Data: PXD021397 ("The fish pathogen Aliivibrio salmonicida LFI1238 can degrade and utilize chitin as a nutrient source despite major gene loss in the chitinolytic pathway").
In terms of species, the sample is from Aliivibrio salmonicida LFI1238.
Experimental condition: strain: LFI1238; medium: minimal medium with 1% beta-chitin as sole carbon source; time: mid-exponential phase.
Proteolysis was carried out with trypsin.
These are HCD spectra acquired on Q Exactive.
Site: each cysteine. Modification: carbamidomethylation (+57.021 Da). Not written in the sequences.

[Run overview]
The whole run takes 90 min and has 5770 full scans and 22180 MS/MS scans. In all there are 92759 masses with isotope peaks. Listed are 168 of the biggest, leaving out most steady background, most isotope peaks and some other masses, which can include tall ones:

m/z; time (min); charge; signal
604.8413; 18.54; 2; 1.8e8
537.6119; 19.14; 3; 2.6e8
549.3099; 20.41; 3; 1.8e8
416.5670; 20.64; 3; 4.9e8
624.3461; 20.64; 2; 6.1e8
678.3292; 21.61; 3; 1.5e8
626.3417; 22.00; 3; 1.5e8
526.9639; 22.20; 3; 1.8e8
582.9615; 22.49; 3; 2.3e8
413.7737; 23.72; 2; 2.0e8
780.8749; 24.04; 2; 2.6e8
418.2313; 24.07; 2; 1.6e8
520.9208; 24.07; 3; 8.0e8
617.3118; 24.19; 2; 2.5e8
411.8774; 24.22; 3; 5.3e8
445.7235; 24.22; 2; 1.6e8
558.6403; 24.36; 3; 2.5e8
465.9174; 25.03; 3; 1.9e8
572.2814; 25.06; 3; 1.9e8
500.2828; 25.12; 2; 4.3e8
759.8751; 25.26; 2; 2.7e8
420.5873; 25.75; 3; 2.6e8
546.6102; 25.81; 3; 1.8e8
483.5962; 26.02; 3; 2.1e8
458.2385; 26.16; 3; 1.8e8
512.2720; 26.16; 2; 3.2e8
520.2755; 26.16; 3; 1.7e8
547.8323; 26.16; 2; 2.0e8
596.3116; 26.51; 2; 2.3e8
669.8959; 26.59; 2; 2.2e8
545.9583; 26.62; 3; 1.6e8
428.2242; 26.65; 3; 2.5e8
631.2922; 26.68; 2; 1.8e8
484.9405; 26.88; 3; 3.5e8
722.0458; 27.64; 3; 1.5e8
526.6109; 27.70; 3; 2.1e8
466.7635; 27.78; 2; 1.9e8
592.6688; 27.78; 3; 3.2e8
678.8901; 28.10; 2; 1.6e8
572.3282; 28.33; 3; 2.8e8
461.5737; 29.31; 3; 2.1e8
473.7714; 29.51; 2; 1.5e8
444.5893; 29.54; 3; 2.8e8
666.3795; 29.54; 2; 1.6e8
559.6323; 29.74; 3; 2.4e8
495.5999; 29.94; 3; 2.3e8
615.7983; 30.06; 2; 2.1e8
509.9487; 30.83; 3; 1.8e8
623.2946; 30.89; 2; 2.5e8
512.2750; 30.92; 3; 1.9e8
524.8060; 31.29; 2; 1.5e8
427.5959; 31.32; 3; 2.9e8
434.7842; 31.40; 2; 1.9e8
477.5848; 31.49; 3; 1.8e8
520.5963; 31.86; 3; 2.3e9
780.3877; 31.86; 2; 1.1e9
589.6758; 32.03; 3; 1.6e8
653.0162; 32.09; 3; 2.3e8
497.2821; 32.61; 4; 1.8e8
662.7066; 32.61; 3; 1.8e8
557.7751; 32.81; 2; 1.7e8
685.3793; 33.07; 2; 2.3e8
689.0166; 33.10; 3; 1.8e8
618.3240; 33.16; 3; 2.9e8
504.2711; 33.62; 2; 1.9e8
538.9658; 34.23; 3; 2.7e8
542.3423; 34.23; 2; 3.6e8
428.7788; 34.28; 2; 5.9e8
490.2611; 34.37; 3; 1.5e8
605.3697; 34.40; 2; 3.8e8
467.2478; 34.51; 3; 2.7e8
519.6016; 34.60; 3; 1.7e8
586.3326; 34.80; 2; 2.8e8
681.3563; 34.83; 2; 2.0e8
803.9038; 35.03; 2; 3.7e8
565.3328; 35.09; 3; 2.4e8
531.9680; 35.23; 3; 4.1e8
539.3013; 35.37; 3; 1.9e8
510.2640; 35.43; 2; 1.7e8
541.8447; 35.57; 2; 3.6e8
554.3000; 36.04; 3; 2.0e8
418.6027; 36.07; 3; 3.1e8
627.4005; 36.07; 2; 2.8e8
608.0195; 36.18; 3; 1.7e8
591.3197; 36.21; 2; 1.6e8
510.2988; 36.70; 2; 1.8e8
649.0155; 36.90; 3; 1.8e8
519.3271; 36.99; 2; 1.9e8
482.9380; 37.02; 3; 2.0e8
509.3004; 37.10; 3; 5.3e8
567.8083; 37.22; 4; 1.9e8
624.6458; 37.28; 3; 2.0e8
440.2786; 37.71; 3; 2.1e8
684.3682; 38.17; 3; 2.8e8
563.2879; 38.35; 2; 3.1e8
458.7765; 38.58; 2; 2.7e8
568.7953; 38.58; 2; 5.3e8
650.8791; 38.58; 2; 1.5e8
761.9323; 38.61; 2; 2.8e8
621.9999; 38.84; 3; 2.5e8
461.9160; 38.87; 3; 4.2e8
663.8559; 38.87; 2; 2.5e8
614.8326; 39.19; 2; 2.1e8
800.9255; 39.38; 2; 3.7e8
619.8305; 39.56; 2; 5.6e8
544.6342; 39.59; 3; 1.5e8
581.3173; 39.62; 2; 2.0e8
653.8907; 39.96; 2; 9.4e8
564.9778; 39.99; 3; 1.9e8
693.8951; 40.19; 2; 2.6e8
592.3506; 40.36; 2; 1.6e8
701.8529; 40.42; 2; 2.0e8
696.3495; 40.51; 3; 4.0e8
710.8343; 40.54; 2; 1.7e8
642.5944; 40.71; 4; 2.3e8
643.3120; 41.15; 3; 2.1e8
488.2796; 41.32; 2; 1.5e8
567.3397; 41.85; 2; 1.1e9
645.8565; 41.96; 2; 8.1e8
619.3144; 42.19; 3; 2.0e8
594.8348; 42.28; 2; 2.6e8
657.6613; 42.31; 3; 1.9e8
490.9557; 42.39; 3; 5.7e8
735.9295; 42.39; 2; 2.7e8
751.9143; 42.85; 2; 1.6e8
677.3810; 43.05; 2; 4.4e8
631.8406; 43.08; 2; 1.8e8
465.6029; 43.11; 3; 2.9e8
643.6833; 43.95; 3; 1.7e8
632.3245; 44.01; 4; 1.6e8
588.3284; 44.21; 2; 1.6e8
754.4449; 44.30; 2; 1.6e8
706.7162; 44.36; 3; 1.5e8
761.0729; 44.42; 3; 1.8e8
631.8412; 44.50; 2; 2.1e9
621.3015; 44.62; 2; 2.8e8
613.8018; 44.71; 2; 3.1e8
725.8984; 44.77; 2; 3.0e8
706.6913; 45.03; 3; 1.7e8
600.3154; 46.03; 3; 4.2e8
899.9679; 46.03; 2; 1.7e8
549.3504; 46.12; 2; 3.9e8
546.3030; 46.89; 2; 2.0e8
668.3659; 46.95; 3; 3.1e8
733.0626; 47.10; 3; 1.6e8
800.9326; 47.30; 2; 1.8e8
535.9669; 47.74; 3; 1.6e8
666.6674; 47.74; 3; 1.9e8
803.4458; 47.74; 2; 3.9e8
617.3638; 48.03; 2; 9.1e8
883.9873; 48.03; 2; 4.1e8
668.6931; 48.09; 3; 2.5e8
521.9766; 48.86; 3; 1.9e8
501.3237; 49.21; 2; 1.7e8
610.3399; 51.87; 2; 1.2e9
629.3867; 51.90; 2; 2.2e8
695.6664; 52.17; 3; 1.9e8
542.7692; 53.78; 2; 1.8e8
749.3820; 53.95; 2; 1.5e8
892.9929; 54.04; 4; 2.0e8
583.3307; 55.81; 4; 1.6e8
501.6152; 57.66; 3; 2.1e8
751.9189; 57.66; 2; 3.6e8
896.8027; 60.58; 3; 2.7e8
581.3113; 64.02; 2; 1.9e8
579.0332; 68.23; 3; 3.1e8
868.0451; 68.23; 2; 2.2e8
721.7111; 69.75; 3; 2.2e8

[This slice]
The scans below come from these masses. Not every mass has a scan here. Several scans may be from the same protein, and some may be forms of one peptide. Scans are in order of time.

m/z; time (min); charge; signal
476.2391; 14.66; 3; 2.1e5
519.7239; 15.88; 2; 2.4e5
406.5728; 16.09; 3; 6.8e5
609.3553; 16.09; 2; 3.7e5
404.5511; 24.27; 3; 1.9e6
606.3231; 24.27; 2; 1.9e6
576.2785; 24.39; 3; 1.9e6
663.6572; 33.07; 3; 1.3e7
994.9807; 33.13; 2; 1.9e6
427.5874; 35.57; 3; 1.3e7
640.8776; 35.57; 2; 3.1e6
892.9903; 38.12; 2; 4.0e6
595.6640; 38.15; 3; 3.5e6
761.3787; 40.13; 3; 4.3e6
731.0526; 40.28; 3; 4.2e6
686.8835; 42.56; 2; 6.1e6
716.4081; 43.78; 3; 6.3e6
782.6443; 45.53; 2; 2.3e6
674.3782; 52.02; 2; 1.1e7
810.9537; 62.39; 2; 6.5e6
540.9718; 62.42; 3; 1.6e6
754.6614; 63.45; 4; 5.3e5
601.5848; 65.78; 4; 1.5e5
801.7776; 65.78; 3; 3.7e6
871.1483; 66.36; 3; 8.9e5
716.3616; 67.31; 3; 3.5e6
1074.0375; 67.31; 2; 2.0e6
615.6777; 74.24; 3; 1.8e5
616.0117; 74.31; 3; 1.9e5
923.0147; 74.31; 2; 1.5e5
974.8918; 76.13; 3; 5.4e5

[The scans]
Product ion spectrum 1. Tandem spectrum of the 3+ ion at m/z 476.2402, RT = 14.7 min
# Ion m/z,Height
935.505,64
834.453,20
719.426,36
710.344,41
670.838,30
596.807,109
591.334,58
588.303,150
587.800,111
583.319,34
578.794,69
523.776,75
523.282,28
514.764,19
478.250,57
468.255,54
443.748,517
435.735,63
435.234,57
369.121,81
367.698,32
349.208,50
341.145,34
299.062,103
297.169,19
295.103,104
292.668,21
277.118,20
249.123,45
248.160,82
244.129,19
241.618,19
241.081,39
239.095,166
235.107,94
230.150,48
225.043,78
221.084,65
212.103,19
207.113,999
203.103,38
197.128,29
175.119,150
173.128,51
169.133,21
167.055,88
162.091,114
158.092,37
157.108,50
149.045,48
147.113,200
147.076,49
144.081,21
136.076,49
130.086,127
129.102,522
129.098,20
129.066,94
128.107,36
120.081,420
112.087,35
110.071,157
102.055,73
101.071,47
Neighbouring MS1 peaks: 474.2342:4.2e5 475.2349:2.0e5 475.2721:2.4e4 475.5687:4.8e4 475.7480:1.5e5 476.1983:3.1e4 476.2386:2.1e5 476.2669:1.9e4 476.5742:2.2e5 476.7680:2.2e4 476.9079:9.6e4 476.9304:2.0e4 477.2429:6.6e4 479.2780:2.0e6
Explained peaks:
- 147.113: y1
- 248.160: y2
- 349.208: y3
- 478.250: y4
- 591.334: y5
- 719.426: y6
- 834.453: y7
- 935.505: y8
- 468.255: y8^2+
- 596.807: y10^2+
- 235.107: b2
- 129.102: y1-H2O
- 130.086: y1-NH3
- 230.150: y2-H2O
- 523.282: y9-H2O^2+
- 523.776: y9-NH3^2+
- 587.800: y10-H2O^2+
- 207.113: a2
- 203.103: TT internal
- 244.129: DK internal
- 249.123: FE-CO internal
- 277.118: FE internal
- 101.071: imm. Q
- 102.055: imm. E
- 120.081: imm. F
- 588.303: y10-H2O^2+ M+1
Match: SFEQTDKIETTK - 99%
From: Inositol-1-monophosphatase (suhB, B6EGX2)

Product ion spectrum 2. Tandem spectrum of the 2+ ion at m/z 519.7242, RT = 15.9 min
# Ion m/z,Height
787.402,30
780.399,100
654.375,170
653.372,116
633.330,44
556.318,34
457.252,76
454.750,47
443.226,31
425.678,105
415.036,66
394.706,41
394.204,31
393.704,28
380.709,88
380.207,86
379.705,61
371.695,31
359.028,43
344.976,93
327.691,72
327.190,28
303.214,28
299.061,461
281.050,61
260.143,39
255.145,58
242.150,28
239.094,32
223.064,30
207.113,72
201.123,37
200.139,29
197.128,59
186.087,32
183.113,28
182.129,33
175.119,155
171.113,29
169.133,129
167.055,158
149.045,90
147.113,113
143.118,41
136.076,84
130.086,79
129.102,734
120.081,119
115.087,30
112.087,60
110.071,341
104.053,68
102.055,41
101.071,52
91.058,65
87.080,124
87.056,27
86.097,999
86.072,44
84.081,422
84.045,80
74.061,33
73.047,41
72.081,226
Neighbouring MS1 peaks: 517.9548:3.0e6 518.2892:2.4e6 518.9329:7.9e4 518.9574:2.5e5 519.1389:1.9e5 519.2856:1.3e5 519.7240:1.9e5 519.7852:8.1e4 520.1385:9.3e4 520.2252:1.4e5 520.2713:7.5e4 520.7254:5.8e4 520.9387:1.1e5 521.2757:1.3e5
Explained peaks: nothing assigned
Match: unknown

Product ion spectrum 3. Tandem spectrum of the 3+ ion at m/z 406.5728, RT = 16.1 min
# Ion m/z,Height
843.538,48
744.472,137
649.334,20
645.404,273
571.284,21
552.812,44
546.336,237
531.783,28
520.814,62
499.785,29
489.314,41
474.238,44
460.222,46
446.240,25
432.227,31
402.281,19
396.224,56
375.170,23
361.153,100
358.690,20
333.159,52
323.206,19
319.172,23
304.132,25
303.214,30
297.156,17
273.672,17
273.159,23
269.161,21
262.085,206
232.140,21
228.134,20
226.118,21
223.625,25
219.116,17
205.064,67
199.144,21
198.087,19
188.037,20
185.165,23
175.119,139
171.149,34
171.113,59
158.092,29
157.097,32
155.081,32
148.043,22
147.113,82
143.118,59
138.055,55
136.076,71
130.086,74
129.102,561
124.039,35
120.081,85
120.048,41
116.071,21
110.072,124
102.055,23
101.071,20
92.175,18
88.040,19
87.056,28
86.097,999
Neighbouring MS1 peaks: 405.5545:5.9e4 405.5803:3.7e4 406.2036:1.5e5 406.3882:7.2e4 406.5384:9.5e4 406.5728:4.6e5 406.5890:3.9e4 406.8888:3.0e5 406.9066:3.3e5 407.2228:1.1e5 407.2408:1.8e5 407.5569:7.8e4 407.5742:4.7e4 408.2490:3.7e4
Explained peaks:
- 175.119: y1
- 303.214: y2
- 402.281: y3
- 489.314: y4
- 546.336: y5
- 273.672: y5^2+
- 645.404: y6
- 323.206: y6^2+
- 744.472: y7
- 843.538: y8
- 552.812: y11^2+
- 171.113: b2
- 228.134: b3
- 375.170: b4
- 474.238: b5
- 158.092: y1-NH3
- 520.814: y11-CH4SO^2+
- 143.118: a2
- 446.240: a5
- 129.102: VG-CO internal
- 157.097: VG internal
- 171.149: VV-CO internal
- 199.144: VV internal
- 205.064: GM[+15.9949] internal
- 262.085: GGM[+15.9949] internal
- 304.132: GM[+15.9949]V internal
- 361.153: GGM[+15.9949]V internal
- 86.097: imm. L/I
Match: IGGM[+15.9949]VVVGSVKR - 99%
From: Cytochrome c-type biogenesis protein CcmE (ccmE, B6EJ35)

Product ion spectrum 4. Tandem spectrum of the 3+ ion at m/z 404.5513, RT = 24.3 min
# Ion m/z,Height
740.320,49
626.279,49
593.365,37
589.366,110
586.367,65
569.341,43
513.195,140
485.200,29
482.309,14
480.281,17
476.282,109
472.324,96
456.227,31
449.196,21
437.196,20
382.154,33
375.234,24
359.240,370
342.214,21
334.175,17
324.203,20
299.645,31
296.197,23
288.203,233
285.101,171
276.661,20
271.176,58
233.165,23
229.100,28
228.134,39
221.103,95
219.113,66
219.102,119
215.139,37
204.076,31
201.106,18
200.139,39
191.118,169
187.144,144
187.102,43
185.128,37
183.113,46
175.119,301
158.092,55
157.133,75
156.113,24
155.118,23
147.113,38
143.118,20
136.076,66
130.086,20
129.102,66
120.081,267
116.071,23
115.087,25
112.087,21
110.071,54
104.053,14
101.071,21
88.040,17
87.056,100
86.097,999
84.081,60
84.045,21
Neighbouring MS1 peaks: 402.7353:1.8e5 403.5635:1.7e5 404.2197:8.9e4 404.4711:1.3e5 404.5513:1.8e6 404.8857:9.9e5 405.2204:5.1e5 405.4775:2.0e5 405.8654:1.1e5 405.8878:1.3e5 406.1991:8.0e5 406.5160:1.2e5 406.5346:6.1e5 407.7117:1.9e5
Explained peaks:
- 175.119: y1
- 288.203: y2
- 359.240: y3
- 472.324: y4
- 586.367: y5
- 285.101: b2
- 382.154: b3
- 513.195: b4
- 626.279: b5
- 740.320: b6
- 158.092: y1-NH3
- 271.176: y2-NH3
- 342.214: y3-NH3
- 569.341: y5-NH3
- 221.103: b2-CH4SO
- 449.196: b4-CH4SO
- 485.200: a4
- 157.133: IA-CO internal
- 185.128: IA internal
- 200.139: LN-CO internal
- 201.106: PM-CO internal
- 228.134: LN internal
- 229.100: PM internal
- 456.227: PMLN internal
- 86.097: imm. L/I
- 87.056: imm. N
- 104.053: imm. M
- 110.071: imm. H
- 112.087: imm. R-NH3
Match: M[+15.9949]HPMLNIAIR - 98%
From: Inositol-1-monophosphatase (suhB, B6EGX2)

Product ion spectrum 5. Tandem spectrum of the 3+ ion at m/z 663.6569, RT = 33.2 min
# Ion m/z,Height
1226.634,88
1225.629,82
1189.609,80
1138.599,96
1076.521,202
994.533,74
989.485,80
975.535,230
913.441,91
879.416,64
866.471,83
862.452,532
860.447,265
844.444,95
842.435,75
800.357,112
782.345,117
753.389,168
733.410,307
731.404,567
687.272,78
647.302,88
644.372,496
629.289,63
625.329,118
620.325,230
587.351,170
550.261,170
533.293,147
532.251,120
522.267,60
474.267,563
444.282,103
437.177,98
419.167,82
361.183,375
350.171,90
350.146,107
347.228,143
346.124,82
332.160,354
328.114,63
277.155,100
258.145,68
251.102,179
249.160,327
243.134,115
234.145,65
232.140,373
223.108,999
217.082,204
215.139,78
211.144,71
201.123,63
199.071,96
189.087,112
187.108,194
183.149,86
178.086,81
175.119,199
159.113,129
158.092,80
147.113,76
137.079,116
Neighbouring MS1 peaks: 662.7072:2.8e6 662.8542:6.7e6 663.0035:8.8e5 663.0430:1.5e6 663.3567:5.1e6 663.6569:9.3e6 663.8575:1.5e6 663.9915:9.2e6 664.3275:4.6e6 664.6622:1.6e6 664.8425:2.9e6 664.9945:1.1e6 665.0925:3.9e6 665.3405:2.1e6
Explained peaks:
- 175.119: y1
- 232.140: y2
- 361.183: y3
- 474.267: y4
- 587.351: y5
- 644.372: y6
- 731.404: y7
- 860.447: y8
- 989.485: y9
- 1076.521: y10
- 1189.609: y11
- 251.102: b2
- 687.272: b6
- 800.357: b7
- 913.441: b8
- 879.416: b16^2+
- 158.092: y1-NH3
- 842.435: y8-H2O
- 782.345: b7-H2O
- 223.108: a2
- 189.087: SE-CO internal
- 199.071: SE-H2O internal
- 201.123: SI internal
- 215.139: IE-CO internal
- 217.082: SE internal
- 243.134: IE internal
- 258.145: SGL internal
- 328.114: SEE-H2O internal
- 346.124: SEE internal
- 350.146: PDH internal
- 437.177: PDHS internal
- 550.261: PDHSI internal
Match: SYPDHSIISEESGLIEGR - 99%
From: Inositol-1-monophosphatase (suhB, B6EGX2)
Another precursor seems to contribute: VSYIELSGESLK, 2+, precursor 662.85. Ions: y1 147.113, b2 187.108, y3 347.228, b3 350.171, y5 533.293, y6 620.325, y7 733.410, y8 862.452, y9 975.535, y10 1138.599, y11 1225.629

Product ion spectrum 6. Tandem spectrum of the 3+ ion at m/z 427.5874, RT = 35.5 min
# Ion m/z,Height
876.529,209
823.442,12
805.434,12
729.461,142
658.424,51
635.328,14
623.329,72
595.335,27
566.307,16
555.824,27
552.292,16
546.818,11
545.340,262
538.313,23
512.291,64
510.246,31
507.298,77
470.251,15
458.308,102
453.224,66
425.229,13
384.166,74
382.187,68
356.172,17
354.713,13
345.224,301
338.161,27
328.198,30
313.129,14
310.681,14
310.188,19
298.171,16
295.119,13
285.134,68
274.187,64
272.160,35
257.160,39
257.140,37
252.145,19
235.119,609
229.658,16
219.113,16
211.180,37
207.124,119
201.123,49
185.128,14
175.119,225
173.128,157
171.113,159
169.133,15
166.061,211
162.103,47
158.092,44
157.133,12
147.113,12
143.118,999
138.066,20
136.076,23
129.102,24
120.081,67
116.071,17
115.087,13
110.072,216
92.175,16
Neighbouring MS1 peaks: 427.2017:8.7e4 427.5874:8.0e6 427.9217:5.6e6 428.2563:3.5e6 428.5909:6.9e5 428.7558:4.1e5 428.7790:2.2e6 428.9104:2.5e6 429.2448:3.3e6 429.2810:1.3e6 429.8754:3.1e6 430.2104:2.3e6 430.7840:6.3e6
Explained peaks:
- 175.119: y1
- 274.187: y2
- 345.224: y3
- 458.308: y4
- 229.658: y4^2+
- 545.340: y5
- 658.424: y6
- 729.461: y7
- 876.529: y8
- 507.298: y9^2+
- 555.824: y10^2+
- 171.113: b2
- 552.292: b5
- 623.329: b6
- 823.442: b8
- 158.092: y1-NH3
- 257.160: y2-NH3
- 328.198: y3-NH3
- 546.818: y10-H2O^2+
- 805.434: b8-H2O
- 143.118: a2
- 595.335: a6
- 157.133: AI-CO internal
- 173.128: IS-CO internal
- 185.128: AI internal
- 201.123: IS internal
- 207.124: PH-CO internal
- 219.113: FA internal
- 235.119: PH internal
- 257.140: HF-CO internal
- 272.160: AIS internal
- 285.134: HF internal
- 356.172: HFA internal
- 382.187: PHF internal
- 453.224: PHFA internal
- 566.307: PHFAI internal
- 110.072: imm. H
- 120.081: imm. F
Match: GIPHFAISIAVR - 99%
From: Inositol-1-monophosphatase (suhB, B6EGX2)

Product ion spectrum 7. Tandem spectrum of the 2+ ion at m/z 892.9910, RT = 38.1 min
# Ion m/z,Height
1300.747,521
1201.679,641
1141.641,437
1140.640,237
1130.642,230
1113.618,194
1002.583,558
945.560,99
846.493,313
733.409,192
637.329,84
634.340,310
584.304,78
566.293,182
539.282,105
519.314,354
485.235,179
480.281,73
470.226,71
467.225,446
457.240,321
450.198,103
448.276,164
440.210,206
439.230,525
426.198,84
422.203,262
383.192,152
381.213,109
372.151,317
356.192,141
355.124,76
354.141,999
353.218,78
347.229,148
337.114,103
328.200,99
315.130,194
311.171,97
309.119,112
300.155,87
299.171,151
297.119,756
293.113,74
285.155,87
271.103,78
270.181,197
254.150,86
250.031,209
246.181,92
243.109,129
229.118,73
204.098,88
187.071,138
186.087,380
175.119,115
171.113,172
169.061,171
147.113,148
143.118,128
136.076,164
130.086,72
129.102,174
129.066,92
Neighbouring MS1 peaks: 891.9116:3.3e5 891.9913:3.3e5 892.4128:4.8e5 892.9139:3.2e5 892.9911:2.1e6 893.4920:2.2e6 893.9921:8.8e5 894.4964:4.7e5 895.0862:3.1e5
Explained peaks:
- 147.113: y1
- 246.181: y2
- 347.229: y3
- 448.276: y4
- 519.314: y5
- 634.340: y6
- 733.409: y7
- 846.493: y8
- 945.560: y9
- 1002.583: y10
- 1130.642: y11
- 1201.679: y12
- 1300.747: y13
- 187.071: b2
- 315.130: b3
- 372.151: b4
- 485.235: b5
- 584.304: b6
- 129.102: y1-H2O
- 130.086: y1-NH3
- 1113.618: y11-NH3
- 169.061: b2-H2O
- 297.119: b3-H2O
- 354.141: b4-H2O
- 355.124: b4-NH3
- 467.225: b5-H2O
- 566.293: b6-H2O
- 637.329: b7-H2O
- 457.240: a5
- 143.118: GI-CO internal
- 171.113: GI internal
- 186.087: GQ internal
- 243.109: GQG internal
- 270.181: GIV internal
- 285.155: QGV internal
- 299.171: QGI internal
- 356.192: GQGI internal
Match: EGQGIVAQGVLVDATTVK - 99%
From: Cytochrome c-type biogenesis protein CcmE (ccmE, B6EJ35)

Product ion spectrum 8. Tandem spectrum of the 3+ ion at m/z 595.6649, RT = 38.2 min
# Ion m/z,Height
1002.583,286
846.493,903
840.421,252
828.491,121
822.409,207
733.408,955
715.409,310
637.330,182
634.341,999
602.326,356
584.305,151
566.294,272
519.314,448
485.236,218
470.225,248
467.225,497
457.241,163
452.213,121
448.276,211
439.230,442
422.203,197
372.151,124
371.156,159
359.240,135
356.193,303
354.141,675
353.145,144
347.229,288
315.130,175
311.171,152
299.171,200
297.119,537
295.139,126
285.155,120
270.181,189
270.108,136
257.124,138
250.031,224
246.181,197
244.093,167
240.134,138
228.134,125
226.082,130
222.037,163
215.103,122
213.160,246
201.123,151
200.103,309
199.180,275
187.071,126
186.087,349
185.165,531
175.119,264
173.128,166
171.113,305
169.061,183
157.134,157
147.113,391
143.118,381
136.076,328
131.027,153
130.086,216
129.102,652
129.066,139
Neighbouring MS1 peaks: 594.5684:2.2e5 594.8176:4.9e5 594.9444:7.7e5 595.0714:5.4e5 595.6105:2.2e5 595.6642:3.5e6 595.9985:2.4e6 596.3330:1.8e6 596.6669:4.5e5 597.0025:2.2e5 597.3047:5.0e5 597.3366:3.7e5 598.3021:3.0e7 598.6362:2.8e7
Same neutral mass as scan 7, at another charge and at about the same time. The peaks in common include scan 7's y2, y3, y4, y5, y6, y7, y8 and y10.
Explained peaks:
- 147.113: y1
- 246.181: y2
- 347.229: y3
- 448.276: y4
- 519.314: y5
- 634.341: y6
- 733.408: y7
- 846.493: y8
- 1002.583: y10
- 187.071: b2
- 315.130: b3
- 372.151: b4
- 485.236: b5
- 584.305: b6
- 840.421: b9
- 129.102: y1-H2O
- 130.086: y1-NH3
- 169.061: b2-H2O
- 297.119: b3-H2O
- 354.141: b4-H2O
- 467.225: b5-H2O
- 566.294: b6-H2O
- 637.330: b7-H2O
- 822.409: b9-H2O
- 457.241: a5
- 143.118: GI-CO internal
- 171.113: GI internal
- 173.128: TV-CO internal
- 185.165: IV-CO internal
- 186.087: GQ internal
- 200.103: AQ internal
- 201.123: TV internal
- 213.160: IV internal
- 215.103: VD internal
- 257.124: AQG internal
- 270.181: GIV internal
- 285.155: QGV internal
- 299.171: QGI internal
- 356.193: GQGI internal
Match: EGQGIVAQGVLVDATTVK - 99%
From: Cytochrome c-type biogenesis protein CcmE (ccmE, B6EJ35)

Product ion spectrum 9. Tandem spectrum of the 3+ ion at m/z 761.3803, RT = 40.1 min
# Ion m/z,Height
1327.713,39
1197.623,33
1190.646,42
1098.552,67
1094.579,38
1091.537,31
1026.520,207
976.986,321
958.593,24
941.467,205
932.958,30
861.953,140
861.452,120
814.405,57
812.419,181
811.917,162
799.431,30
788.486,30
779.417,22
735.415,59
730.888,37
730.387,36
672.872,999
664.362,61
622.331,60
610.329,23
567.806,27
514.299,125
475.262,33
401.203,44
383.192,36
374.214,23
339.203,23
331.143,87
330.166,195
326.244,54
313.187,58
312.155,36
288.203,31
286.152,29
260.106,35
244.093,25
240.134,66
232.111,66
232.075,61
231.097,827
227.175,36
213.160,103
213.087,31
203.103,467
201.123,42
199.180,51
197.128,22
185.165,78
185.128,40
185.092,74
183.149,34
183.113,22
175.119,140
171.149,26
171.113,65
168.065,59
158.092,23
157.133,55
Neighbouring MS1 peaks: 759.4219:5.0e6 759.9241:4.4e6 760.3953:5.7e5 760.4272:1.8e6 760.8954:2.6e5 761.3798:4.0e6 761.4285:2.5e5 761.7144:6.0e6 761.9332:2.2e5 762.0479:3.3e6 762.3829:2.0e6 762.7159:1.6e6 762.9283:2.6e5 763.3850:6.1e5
Explained peaks:
- 175.119: y1
- 374.214: y3
- 475.262: y4
- 622.331: y5
- 735.415: y6
- 567.806: y9^2+
- 672.872: y11^2+
- 730.387: y12^2+
- 811.917: y13^2+
- 861.452: y14^2+
- 941.467: y15^2+
- 976.986: y16^2+
- 1026.520: y17^2+
- 231.097: b2
- 330.166: b3
- 401.203: b4
- 158.092: y1-NH3
- 286.152: y2-NH3
- 1327.713: y11-NH3
- 664.362: y11-NH3^2+
- 932.958: y15-NH3^2+
- 213.087: b2-H2O
- 312.155: b3-H2O
- 383.192: b4-H2O
- 203.103: a2
- 171.113: VA internal
- 232.075: AC internal
- 232.111: CV-CO internal
- 244.093: NE internal
- 260.106: CV internal
- 331.143: VAC internal
- 610.329: PIRNE internal
- 730.888: y12^2+ M+1
- 812.419: y13^2+ M+1
- 861.953: y14^2+ M+1
Match: TEVACVYDPIRNELFTAQR - 99%
From: Inositol-1-monophosphatase (suhB, B6EGX2)

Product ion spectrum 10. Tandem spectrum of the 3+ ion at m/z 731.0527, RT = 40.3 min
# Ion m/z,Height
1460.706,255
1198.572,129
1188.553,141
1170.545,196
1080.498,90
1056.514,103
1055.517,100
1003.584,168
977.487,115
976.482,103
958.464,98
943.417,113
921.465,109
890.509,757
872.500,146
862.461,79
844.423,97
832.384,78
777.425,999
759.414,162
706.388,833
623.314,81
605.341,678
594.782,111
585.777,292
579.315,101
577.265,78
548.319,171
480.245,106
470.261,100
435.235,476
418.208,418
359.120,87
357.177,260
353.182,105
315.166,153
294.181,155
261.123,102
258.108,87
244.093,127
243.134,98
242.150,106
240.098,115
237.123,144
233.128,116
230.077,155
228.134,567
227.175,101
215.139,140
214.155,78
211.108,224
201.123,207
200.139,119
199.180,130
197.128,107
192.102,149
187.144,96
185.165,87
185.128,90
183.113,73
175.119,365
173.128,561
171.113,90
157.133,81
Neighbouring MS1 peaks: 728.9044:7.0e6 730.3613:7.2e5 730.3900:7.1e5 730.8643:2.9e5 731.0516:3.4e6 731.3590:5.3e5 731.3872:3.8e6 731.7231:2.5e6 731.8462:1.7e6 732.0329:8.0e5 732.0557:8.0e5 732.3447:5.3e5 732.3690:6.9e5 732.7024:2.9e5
Explained peaks:
- 175.119: y1
- 435.235: y3
- 548.319: y4
- 605.341: y5
- 706.388: y6
- 777.425: y7
- 890.509: y8
- 1003.584: y9
- 228.134: b2
- 357.177: b3
- 470.261: b4
- 844.423: b7
- 958.464: b8
- 1188.553: b10
- 594.782: b10^2+
- 418.208: y3-NH3
- 759.414: y7-H2O
- 872.500: y8-H2O
- 211.108: b2-NH3
- 1170.545: b10-H2O
- 585.777: b10-H2O^2+
- 200.139: a2
- 157.133: LA-CO internal
- 171.113: GL internal
- 185.128: LA internal
- 187.144: TI-CO internal
- 197.128: TI-H2O internal
- 199.180: IL-CO internal
- 215.139: TI internal
- 227.175: IL internal
- 233.128: PY-CO internal
- 240.098: QE-H2O internal
- 243.134: EL internal
- 244.093: NE internal
- 258.108: QE internal
- 261.123: PY internal
Match: VQELKDMNETILATGLPYR - 99%
From: Inositol-1-monophosphatase (suhB, B6EGX2)

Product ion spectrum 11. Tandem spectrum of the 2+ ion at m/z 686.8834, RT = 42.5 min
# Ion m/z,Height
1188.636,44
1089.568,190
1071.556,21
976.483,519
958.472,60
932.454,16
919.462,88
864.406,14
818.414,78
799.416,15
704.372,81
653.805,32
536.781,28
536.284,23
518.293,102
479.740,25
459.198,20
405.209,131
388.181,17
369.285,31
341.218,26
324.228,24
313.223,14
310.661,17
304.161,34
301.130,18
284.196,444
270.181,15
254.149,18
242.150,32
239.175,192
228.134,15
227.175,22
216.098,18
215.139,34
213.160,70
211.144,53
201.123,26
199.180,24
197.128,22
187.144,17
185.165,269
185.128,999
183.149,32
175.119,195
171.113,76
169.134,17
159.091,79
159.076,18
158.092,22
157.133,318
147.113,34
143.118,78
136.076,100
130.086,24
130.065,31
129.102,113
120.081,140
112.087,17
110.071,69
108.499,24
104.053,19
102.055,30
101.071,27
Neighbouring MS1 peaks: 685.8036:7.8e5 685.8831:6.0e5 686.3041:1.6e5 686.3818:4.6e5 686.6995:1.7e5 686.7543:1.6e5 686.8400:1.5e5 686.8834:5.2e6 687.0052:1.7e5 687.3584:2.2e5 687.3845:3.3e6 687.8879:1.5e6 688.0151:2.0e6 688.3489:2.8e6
Explained peaks:
- 175.119: y1
- 304.161: y2
- 405.209: y3
- 518.293: y4
- 704.372: y5
- 818.414: y6
- 919.462: y7
- 976.483: y8
- 1089.568: y9
- 1188.636: y10
- 185.128: b2
- 284.196: b3
- 158.092: y1-NH3
- 388.181: y3-NH3
- 958.472: y8-H2O
- 479.740: y8-H2O^2+
- 1071.556: y9-H2O
- 536.284: y9-H2O^2+
- 157.133: a2
- 143.118: AV-CO internal
- 159.076: GT internal
- 171.113: AV internal
- 185.165: VI-CO internal
- 187.144: IT-CO internal
- 197.128: IT-H2O internal
- 213.160: VI internal
- 215.139: IT internal
- 216.098: TN internal
- 270.181: VIG internal
- 301.130: NW internal
- 341.218: AVIG internal
- 459.198: GTNW internal
- 102.055: imm. E
- 112.087: imm. R-NH3
- 159.091: imm. W
- 536.781: y9-H2O^2+ M+1
Match: LAVIGTNWITER - 99%
From: NADP or NAD utilising oxidoreductase (VSAL_II0842, B6ESA9)

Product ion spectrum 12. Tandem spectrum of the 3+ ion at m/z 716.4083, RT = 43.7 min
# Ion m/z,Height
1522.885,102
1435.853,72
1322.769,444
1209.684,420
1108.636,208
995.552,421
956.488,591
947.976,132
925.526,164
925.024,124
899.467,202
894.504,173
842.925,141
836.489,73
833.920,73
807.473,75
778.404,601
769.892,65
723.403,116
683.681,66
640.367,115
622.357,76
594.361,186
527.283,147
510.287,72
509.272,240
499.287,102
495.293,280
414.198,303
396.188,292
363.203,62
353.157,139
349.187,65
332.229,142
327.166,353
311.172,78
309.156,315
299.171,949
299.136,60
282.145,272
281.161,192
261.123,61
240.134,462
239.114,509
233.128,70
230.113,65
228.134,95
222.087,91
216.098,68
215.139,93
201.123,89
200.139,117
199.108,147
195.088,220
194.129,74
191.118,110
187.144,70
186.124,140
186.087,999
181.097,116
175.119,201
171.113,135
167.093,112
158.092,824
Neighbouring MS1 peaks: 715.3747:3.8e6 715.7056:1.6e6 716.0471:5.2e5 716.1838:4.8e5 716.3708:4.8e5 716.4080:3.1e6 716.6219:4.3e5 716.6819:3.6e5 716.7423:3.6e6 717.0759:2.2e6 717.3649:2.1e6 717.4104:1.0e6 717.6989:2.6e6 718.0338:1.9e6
Explained peaks:
- 332.229: y3
- 495.293: y4
- 594.361: y5
- 807.473: y7
- 894.504: y8
- 995.552: y9
- 1108.636: y10
- 1209.684: y11
- 1322.769: y12
- 1435.853: y13
- 1522.885: y14
- 925.024: y17^2+
- 186.087: b2
- 299.171: b3
- 281.161: b3-H2O
- 282.145: b3-NH3
- 158.092: a2
- 171.113: PT-CO internal
- 181.097: PT-H2O internal
- 186.124: GK internal
- 187.144: LT-CO internal
- 199.108: PT internal
- 201.123: SI internal
- 215.139: LT internal
- 216.098: QS internal
- 230.113: TQ internal
- 309.156: PTQ-H2O internal
- 327.166: PTQ internal
- 349.187: YGK internal
- 414.198: PTQS internal
- 527.283: PTQSI internal
- 640.367: PTQSIL internal
- 925.526: y17^2+ M+1
Match: NAIPTQSILTITSNVVYGKK - 99%
From: Formate acetyltransferase (pflB, B6EH58)

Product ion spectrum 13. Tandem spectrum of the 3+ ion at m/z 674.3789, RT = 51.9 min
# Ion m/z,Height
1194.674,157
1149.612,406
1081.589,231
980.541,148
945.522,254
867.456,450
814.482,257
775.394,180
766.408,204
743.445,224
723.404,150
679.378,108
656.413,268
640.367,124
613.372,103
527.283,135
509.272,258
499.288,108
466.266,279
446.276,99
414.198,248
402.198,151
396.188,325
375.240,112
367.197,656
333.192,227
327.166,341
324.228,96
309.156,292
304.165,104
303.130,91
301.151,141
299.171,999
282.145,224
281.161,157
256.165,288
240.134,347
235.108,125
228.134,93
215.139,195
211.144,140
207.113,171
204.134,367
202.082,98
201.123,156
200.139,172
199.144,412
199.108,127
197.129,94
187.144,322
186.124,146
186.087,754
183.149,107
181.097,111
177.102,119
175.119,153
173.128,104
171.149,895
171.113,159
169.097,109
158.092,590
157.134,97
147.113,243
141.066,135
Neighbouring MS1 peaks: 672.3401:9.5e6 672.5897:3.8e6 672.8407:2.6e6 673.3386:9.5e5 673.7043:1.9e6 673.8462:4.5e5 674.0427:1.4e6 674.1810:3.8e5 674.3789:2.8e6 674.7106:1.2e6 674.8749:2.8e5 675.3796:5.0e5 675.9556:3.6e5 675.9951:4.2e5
Explained peaks:
- 147.113: y1
- 204.134: y2
- 367.197: y3
- 466.266: y4
- 679.378: y6
- 766.408: y7
- 867.456: y8
- 980.541: y9
- 1081.589: y10
- 1194.674: y11
- 186.087: b2
- 299.171: b3
- 186.124: y2-H2O
- 281.161: b3-H2O
- 282.145: b3-NH3
- 158.092: a2
- 301.151: SNV internal
- 303.130: TSN internal
- 309.156: PTQ-H2O internal
- 327.166: PTQ internal
- 402.198: TSNV internal
- 414.198: PTQS internal
- 527.283: PTQSI internal
- 640.367: PTQSIL internal
Match: NAIPTQSILTITSNVVYGK at M+2 - 99%
From: Formate acetyltransferase (pflB, B6EH58)

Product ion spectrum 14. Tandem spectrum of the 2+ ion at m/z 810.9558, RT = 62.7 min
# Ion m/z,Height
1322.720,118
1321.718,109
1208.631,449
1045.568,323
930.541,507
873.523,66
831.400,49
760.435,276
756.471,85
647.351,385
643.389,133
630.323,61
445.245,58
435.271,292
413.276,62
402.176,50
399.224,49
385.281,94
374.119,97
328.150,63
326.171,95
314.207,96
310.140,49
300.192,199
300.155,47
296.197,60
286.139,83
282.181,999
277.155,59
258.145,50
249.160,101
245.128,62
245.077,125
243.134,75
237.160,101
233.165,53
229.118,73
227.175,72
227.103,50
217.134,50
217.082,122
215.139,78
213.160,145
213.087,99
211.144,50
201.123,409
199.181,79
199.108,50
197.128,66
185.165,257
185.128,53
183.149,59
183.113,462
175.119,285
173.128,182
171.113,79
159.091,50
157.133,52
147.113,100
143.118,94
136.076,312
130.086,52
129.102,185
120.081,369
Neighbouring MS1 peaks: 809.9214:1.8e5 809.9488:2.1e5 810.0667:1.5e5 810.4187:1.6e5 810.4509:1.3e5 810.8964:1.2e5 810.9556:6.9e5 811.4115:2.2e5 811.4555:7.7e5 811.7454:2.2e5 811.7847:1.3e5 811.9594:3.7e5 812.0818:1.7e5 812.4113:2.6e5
Explained peaks:
- 175.119: y1
- 435.271: y3
- 647.351: y5
- 760.435: y6
- 873.523: y7
- 930.541: y8
- 1045.568: y9
- 1208.631: y10
- 1321.718: y11
- 201.123: b2
- 300.192: b3
- 413.276: b4
- 630.323: y5-NH3
- 183.113: b2-H2O
- 282.181: b3-H2O
- 173.128: a2
- 385.281: a4
- 143.118: GI-CO internal
- 171.113: GI internal
- 183.149: LP-CO internal
- 185.165: VI-CO internal
- 199.181: IL-CO internal
- 211.144: LP internal
- 213.087: PD internal
- 213.160: VI internal
- 227.175: IL internal
- 229.118: DL internal
- 249.160: IY-CO internal
- 277.155: IY internal
- 286.139: DGI internal
- 296.197: TVI-H2O internal
- 314.207: TVI internal
- 326.171: LPD internal
- 399.224: DGIL internal
- 120.081: imm. F
- 136.076: imm. Y
- 1322.720: y11 M+1
Match: VTVIYDGILPDLFR - 99%
From: Cytochrome c-type biogenesis protein CcmE (ccmE, B6EJ35)

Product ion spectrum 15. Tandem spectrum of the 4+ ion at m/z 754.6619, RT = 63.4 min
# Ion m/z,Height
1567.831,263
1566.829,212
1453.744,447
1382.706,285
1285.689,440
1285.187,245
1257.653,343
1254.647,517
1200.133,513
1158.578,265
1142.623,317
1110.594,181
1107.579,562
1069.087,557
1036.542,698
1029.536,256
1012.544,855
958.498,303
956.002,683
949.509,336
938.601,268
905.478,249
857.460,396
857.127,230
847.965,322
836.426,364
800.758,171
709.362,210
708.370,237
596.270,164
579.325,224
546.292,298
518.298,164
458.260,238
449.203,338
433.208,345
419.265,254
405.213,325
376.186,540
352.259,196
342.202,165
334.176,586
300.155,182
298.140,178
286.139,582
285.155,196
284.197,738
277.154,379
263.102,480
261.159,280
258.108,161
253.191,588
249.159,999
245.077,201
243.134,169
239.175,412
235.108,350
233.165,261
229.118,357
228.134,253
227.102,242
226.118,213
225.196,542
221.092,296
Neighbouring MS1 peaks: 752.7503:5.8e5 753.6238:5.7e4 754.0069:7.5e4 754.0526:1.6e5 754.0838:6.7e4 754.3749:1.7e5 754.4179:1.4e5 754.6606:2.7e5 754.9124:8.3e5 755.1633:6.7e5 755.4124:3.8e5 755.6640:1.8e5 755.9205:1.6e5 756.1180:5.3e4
Explained peaks:
- 579.325: y4
- 708.370: y5
- 836.426: y6
- 949.509: y7
- 1036.542: y8
- 1107.579: y9
- 1254.647: y10
- 1382.706: y11
- 1453.744: y12
- 1566.829: y13
- 847.965: y14^2+
- 905.478: y15^2+
- 956.002: y16^2+
- 1012.544: y17^2+
- 1069.087: y18^2+
- 1142.623: y19^2+
- 1200.133: y20^2+
- 1285.187: y22^2+
- 857.127: y22^3+
- 284.197: b3
- 405.213: y3-H2O
- 286.139: GID internal
- 334.176: LYG internal
- 376.186: IDF internal
- 433.208: GIDF internal
- 449.203: YGID internal
- 458.260: ITDK internal
- 857.460: y22^3+ M+1
- 1285.689: y22^2+ M+1
- 1567.831: y13 M+1
Match: VALYGIDFLITDKLAQFASLQERFEK - 99%
From: Formate acetyltransferase (pflB, B6EH58)

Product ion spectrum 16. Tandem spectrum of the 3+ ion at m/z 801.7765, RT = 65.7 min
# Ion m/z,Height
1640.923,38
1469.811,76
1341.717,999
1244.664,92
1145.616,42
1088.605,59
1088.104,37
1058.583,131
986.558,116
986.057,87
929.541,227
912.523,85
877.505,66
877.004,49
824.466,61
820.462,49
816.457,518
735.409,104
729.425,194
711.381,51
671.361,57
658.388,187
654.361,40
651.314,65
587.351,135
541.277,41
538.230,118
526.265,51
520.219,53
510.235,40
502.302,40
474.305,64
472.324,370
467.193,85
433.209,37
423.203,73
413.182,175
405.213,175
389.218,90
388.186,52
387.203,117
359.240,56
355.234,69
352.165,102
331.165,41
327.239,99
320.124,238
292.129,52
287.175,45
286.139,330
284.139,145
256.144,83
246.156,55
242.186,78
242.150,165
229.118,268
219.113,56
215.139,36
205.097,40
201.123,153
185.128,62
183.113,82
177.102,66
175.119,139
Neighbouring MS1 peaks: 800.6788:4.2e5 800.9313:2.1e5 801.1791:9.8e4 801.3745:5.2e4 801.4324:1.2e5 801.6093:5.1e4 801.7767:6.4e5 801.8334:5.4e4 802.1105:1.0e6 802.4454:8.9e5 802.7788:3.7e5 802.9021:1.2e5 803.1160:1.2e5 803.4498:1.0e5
Explained peaks:
- 175.119: y1
- 246.156: y2
- 359.240: y3
- 472.324: y4
- 587.351: y5
- 658.388: y6
- 729.425: y7
- 816.457: y8
- 929.541: y9
- 1058.583: y10
- 1244.664: y11
- 1341.717: y12
- 671.361: y12^2+
- 1469.811: y13
- 735.409: y13^2+
- 820.462: y15^2+
- 877.004: y16^2+
- 912.523: y17^2+
- 986.057: y18^2+
- 1088.104: y20^2+
- 1145.616: y21^2+
- 229.118: b2
- 286.139: b3
- 433.209: b4
- 651.314: b6
- 201.123: a2
- 405.213: a4
- 177.102: GF-CO internal
- 185.128: AL internal
- 205.097: GF internal
- 219.113: FA internal
- 242.150: ALG internal
- 242.186: LK internal
- 256.144: PW-CO internal
- 284.139: PW internal
- 320.124: DGF internal
- 352.165: GFF internal
- 355.234: ALGL internal
- 389.218: FALG internal
- 413.182: PWE internal
- 423.203: GFFA internal
- 467.193: DGFF internal
- 526.265: PWEI internal
- 541.277: KPWE internal
- 877.505: y16^2+ M+1
- 986.558: y18^2+ M+1
- 1088.605: y20^2+ M+1
Match: IDGFFALGLKPWEISAADLIAR - 99%
From: Inositol-1-monophosphatase (suhB, B6EGX2)

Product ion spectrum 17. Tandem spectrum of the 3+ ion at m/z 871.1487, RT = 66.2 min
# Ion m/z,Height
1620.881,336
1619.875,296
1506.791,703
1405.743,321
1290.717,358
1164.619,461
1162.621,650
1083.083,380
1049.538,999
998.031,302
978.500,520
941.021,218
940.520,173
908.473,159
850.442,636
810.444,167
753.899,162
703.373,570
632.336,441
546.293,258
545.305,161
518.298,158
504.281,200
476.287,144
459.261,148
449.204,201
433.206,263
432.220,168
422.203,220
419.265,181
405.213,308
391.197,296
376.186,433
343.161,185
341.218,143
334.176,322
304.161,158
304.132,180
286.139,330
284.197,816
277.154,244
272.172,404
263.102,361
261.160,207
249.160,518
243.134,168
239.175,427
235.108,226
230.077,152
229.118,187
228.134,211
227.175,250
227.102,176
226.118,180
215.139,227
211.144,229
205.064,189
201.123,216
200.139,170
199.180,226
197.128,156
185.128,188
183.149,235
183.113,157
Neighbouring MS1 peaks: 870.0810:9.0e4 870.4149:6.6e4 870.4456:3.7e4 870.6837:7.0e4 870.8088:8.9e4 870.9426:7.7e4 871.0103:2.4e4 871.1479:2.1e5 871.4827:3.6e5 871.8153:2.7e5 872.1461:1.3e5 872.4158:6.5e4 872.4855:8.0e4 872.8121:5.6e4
Against scan 15, this peptide measures about 404.19 Da lighter. Recurring here: scan 15's b3. Shifted by that mass: that scan's y6 to 432.220 (y3 here), y7 to 545.305 (y4 here), y8 to 632.336 (y5 here), y9 to 703.373 (y6 here), y10 to 850.442 (y7 here).
Explained peaks:
- 304.161: y2
- 432.220: y3
- 545.305: y4
- 632.336: y5
- 703.373: y6
- 850.442: y7
- 978.500: y8
- 1049.538: y9
- 1162.621: y10
- 1290.717: y11
- 1405.743: y12
- 1506.791: y13
- 753.899: y13^2+
- 1619.875: y14
- 810.444: y14^2+
- 940.520: y16^2+
- 998.031: y17^2+
- 1083.083: y19^2+
- 1164.619: y20^2+
- 284.197: b3
- 504.281: b5
- 476.287: a5
- 183.113: SL-H2O internal
- 185.128: AL internal
- 197.128: IT-H2O internal
- 199.180: LI-CO internal
- 201.123: SL internal
- 215.139: IT internal
- 227.175: LI internal
- 229.118: ID internal
- 235.108: DF-CO internal
- 249.160: LY-CO internal
- 261.160: FL internal
- 263.102: DF internal
- 277.154: LY internal
- 286.139: GID internal
- 334.176: LYG internal
- 376.186: IDF internal
- 405.213: ALYG internal
- 433.206: GIDF internal
- 449.204: YGID internal
- 941.021: y16^2+ M+1
- 1620.881: y14 M+1
Match: VALYGIDFLITDKLAQFASLQER - 90%
From: Formate acetyltransferase (pflB, B6EH58)

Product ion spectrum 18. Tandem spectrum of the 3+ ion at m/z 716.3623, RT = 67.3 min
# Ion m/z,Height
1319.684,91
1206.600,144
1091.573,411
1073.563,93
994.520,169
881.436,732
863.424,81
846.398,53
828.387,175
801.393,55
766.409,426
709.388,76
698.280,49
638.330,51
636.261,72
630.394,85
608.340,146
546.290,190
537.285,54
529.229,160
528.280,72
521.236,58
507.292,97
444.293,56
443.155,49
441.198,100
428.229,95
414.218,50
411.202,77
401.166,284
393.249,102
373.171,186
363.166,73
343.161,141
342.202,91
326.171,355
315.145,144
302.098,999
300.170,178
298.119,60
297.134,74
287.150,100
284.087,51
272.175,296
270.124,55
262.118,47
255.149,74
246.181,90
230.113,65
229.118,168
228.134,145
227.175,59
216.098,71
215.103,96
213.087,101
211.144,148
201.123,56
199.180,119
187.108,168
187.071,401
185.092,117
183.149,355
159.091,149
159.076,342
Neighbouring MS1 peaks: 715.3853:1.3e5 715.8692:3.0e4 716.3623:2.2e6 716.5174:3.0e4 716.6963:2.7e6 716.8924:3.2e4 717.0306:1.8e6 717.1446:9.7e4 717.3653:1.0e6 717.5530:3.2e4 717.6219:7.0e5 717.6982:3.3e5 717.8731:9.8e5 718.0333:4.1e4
Explained peaks:
- 246.181: y2
- 393.249: y3
- 507.292: y4
- 608.340: y5
- 709.388: y6
- 766.409: y7
- 881.436: y8
- 994.520: y9
- 1091.573: y10
- 546.290: y10^2+
- 1206.600: y11
- 1319.684: y12
- 187.071: b2
- 302.098: b3
- 401.166: b4
- 529.229: b5
- 828.387: b7
- 863.424: y8-H2O
- 1073.563: y10-H2O
- 537.285: y10-H2O^2+
- 284.087: b3-H2O
- 698.280: b6-NH3
- 159.076: a2
- 373.171: a4
- 183.149: PL-CO internal
- 185.092: DP-CO internal
- 187.108: DV-CO internal
- 199.180: II-CO internal
- 201.123: ID-CO internal
- 211.144: PL internal
- 213.087: DP internal
- 215.103: DV internal
- 216.098: TN internal
- 227.175: II internal
- 228.134: VQ internal
- 229.118: ID internal
- 262.118: NF internal
- 272.175: WI-CO internal
- 287.150: QW-CO internal
- 300.170: WI internal
- 315.145: QW internal
- 326.171: IDP internal
- 342.202: IID internal
- 343.161: DVQ internal
- 363.166: TNF internal
- 428.229: QWI internal
- 441.198: DPLD internal
- 528.280: WIID internal
- 159.091: imm. W
Match: DADVQWIIDPLDGTTNFVK - 99%
From: Inositol-1-monophosphatase (suhB, B6EGX2)

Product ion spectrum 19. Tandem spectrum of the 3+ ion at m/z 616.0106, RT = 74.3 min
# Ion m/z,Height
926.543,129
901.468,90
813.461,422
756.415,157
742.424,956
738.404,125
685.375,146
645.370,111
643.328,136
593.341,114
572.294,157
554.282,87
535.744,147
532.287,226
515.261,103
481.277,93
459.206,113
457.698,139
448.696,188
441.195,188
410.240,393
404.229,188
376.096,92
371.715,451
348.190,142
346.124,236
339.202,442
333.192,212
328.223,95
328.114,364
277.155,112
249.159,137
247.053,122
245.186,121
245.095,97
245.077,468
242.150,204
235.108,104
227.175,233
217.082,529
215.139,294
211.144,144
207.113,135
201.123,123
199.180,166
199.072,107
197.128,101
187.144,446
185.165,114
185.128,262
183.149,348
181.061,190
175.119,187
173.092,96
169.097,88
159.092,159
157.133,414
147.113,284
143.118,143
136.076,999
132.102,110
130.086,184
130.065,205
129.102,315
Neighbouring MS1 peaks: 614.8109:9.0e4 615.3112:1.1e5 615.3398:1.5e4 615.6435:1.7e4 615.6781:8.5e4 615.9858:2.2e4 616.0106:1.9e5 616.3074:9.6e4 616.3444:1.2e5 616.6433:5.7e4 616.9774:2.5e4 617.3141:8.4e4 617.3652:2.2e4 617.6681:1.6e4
Explained peaks:
- 147.113: y1
- 333.192: y2
- 404.229: y3
- 532.287: y4
- 645.370: y5
- 742.424: y6
- 371.715: y6^2+
- 813.461: y7
- 926.543: y8
- 245.077: b2
- 346.124: b3
- 459.206: b4
- 572.294: b5
- 685.375: b6
- 756.415: b7
- 129.102: y1-H2O
- 130.086: y1-NH3
- 515.261: y4-NH3
- 328.114: b3-H2O
- 441.195: b4-H2O
- 554.282: b5-H2O
- 738.404: b7-H2O
- 901.468: b8-H2O
- 217.082: a2
- 157.133: LA-CO internal
- 169.097: AP internal
- 183.149: PI-CO internal
- 185.128: LA internal
- 187.144: TL-CO internal
- 197.128: TL-H2O internal
- 199.180: LL-CO internal
- 207.113: AY-CO internal
- 211.144: PI internal
- 215.139: TL internal
- 227.175: LL internal
- 235.108: AY internal
- 242.150: IQ internal
- 249.159: YL-CO internal
- 277.155: YL internal
- 328.223: TLL internal
- 339.202: PIQ internal
- 348.190: LAY internal
- 410.240: APIQ internal
- 136.076: imm. Y
- 159.092: imm. W
Match: DETLLLAYLAPIQAWK at M+1 - 99%
From: 2-succinyl-5-enolpyruvyl-6-hydroxy-3-cyclohexene-1-carboxylate synthase (menD, B6EJ56)

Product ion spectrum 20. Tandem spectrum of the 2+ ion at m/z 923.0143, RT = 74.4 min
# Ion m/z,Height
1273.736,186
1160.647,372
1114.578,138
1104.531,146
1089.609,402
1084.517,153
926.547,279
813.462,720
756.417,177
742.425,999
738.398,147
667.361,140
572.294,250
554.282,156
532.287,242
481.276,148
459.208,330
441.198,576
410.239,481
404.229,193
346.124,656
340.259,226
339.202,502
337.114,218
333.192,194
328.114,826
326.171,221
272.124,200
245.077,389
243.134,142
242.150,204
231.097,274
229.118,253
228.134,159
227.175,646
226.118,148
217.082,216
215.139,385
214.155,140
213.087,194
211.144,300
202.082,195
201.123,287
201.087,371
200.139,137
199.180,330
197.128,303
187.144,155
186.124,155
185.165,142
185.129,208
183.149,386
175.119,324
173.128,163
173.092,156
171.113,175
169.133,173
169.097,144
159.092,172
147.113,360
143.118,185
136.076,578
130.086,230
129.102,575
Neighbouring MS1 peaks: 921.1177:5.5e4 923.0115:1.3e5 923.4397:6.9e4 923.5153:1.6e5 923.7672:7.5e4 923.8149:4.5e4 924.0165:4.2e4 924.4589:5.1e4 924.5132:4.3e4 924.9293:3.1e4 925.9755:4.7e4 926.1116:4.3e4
Explained peaks:
- 147.113: y1
- 333.192: y2
- 404.229: y3
- 532.287: y4
- 742.425: y6
- 813.462: y7
- 926.547: y8
- 1089.609: y9
- 1160.647: y10
- 1273.736: y11
- 245.077: b2
- 346.124: b3
- 459.208: b4
- 572.294: b5
- 756.417: b7
- 129.102: y1-H2O
- 130.086: y1-NH3
- 328.114: b3-H2O
- 441.198: b4-H2O
- 554.282: b5-H2O
- 667.361: b6-H2O
- 738.398: b7-H2O
- 217.082: a2
- 169.097: AP internal
- 183.149: PI-CO internal
- 185.129: LA internal
- 187.144: TL-CO internal
- 197.128: TL-H2O internal
- 199.180: LL-CO internal
- 211.144: PI internal
- 213.087: ET-H2O internal
- 214.155: IQ-CO internal
- 215.139: TL internal
- 227.175: LL internal
- 231.097: ET internal
- 242.150: IQ internal
- 339.202: PIQ internal
- 340.259: LLL internal
- 410.239: APIQ internal
- 136.076: imm. Y
- 159.092: imm. W
Match: DETLLLAYLAPIQAWK - 99%
From: 2-succinyl-5-enolpyruvyl-6-hydroxy-3-cyclohexene-1-carboxylate synthase (menD, B6EJ56)

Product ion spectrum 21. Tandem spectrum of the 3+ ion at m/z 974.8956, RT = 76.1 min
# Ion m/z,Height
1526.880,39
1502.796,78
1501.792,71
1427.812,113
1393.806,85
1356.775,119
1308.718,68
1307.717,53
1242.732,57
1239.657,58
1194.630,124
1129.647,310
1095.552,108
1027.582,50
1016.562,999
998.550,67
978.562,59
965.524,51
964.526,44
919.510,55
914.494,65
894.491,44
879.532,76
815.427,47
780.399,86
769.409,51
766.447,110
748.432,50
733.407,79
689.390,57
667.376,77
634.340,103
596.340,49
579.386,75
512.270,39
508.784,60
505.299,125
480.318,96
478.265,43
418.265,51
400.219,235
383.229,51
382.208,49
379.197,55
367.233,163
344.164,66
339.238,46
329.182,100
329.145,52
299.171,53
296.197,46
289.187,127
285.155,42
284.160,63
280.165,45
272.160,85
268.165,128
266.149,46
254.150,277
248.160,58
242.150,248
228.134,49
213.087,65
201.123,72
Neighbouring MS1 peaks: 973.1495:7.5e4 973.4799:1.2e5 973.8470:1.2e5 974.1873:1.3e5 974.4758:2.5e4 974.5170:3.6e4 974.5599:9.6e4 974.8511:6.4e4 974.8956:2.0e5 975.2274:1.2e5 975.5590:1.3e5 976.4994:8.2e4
Explained peaks:
- 248.160: y2
- 418.265: y4
- 505.299: y5
- 634.340: y6
- 733.407: y7
- 919.510: y9
- 1016.562: y10
- 508.784: y10^2+
- 1129.647: y11
- 1242.732: y12
- 1356.775: y13
- 1427.812: y14
- 1526.880: y15
- 272.160: b3
- 400.219: b4
- 596.340: b6
- 667.376: b7
- 766.447: b8
- 879.532: b9
- 201.123: y4-NH3^2+
- 998.550: y10-H2O
- 254.150: b3-H2O
- 382.208: b4-H2O
- 748.432: b8-H2O
- 1307.717: b14-NH3
- 228.134: NL internal
- 242.150: LQ internal
- 266.149: PSV-H2O internal
- 268.165: PVA internal
- 284.160: PSV internal
- 285.155: VAN internal
- 299.171: ANL internal
- 329.182: SLQ internal
- 367.233: PVAV internal
- 383.229: PSVV internal
- 480.318: PVAVI internal
- 512.270: PSVVE internal
- 579.386: PVAVIV internal
- 1308.718: b14-NH3 M+1
Match: ASLQPVAVIVTSGTAVANLLPSVVESGLTK at M+1 - 99%
From: 2-succinyl-5-enolpyruvyl-6-hydroxy-3-cyclohexene-1-carboxylate synthase (menD, B6EJ56)

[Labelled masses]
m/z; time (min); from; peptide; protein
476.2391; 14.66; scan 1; SFEQTDKIETTK; suhB
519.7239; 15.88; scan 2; unknown; -
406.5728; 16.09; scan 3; IGGM[+15.9949]VVVGSVKR; ccmE
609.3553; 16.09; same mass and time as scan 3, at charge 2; IGGM[+15.9949]VVVGSVKR; ccmE
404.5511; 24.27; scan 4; M[+15.9949]HPMLNIAIR; suhB
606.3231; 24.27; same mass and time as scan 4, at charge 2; M[+15.9949]HPMLNIAIR; suhB
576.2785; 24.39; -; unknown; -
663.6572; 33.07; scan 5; SYPDHSIISEESGLIEGR; suhB
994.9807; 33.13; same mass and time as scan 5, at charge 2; SYPDHSIISEESGLIEGR; suhB
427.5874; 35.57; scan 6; GIPHFAISIAVR; suhB
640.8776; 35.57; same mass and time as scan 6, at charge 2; GIPHFAISIAVR; suhB
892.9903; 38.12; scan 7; EGQGIVAQGVLVDATTVK; ccmE
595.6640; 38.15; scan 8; EGQGIVAQGVLVDATTVK; ccmE
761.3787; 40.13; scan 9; TEVACVYDPIRNELFTAQR; suhB
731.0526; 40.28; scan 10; VQELKDMNETILATGLPYR; suhB
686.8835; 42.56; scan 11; LAVIGTNWITER; NADP or NAD utilising oxidoreductase (B6ESA9)
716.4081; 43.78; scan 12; NAIPTQSILTITSNVVYGKK; pflB
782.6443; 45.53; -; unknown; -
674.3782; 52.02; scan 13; NAIPTQSILTITSNVVYGK at M+2; pflB
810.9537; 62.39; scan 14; VTVIYDGILPDLFR; ccmE
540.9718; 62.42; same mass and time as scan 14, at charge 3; VTVIYDGILPDLFR; ccmE
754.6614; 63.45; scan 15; VALYGIDFLITDKLAQFASLQERFEK; pflB
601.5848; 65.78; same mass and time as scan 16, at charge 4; IDGFFALGLKPWEISAADLIAR; suhB
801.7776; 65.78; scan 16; IDGFFALGLKPWEISAADLIAR; suhB
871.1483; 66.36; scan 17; VALYGIDFLITDKLAQFASLQER; pflB
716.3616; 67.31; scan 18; DADVQWIIDPLDGTTNFVK; suhB
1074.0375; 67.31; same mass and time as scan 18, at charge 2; DADVQWIIDPLDGTTNFVK; suhB
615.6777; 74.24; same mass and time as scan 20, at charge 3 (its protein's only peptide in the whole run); DETLLLAYLAPIQAWK; menD (rests on one peptide)
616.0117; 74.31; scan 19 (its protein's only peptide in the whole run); DETLLLAYLAPIQAWK at M+1; menD (rests on one peptide)
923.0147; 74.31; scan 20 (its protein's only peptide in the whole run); DETLLLAYLAPIQAWK; menD (rests on one peptide)
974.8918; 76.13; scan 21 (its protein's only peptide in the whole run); ASLQPVAVIVTSGTAVANLLPSVVESGLTK at M+1; menD (rests on one peptide)

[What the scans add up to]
- Scans 1, 4, 5, 6, 9, 10, 16 and 18: 8 peptides of Inositol-1-monophosphatase (suhB, B6EGX2). These scans cover residues 18-27, 39-50, 75-123, 128-146, 159-177 and 217-238 of its 284 residues.
- Scans 3, 7, 8 and 14: 3 peptides of Cytochrome c-type biogenesis protein CcmE (ccmE, B6EJ35). These scans cover residues 61-72 and 90-121 of its 146 residues.
- Scans 12, 13, 15 and 17: 4 peptides of Formate acetyltransferase (pflB, B6EH58). These scans cover residues 183-208 and 595-614 of its 758 residues.
- Scans 19, 20 and 21: 2 peptides of 2-succinyl-5-enolpyruvyl-6-hydroxy-3-cyclohexene-1-carboxylate synthase (menD, B6EJ56). These scans cover residues 72-101 and 185-200 of its 577 residues.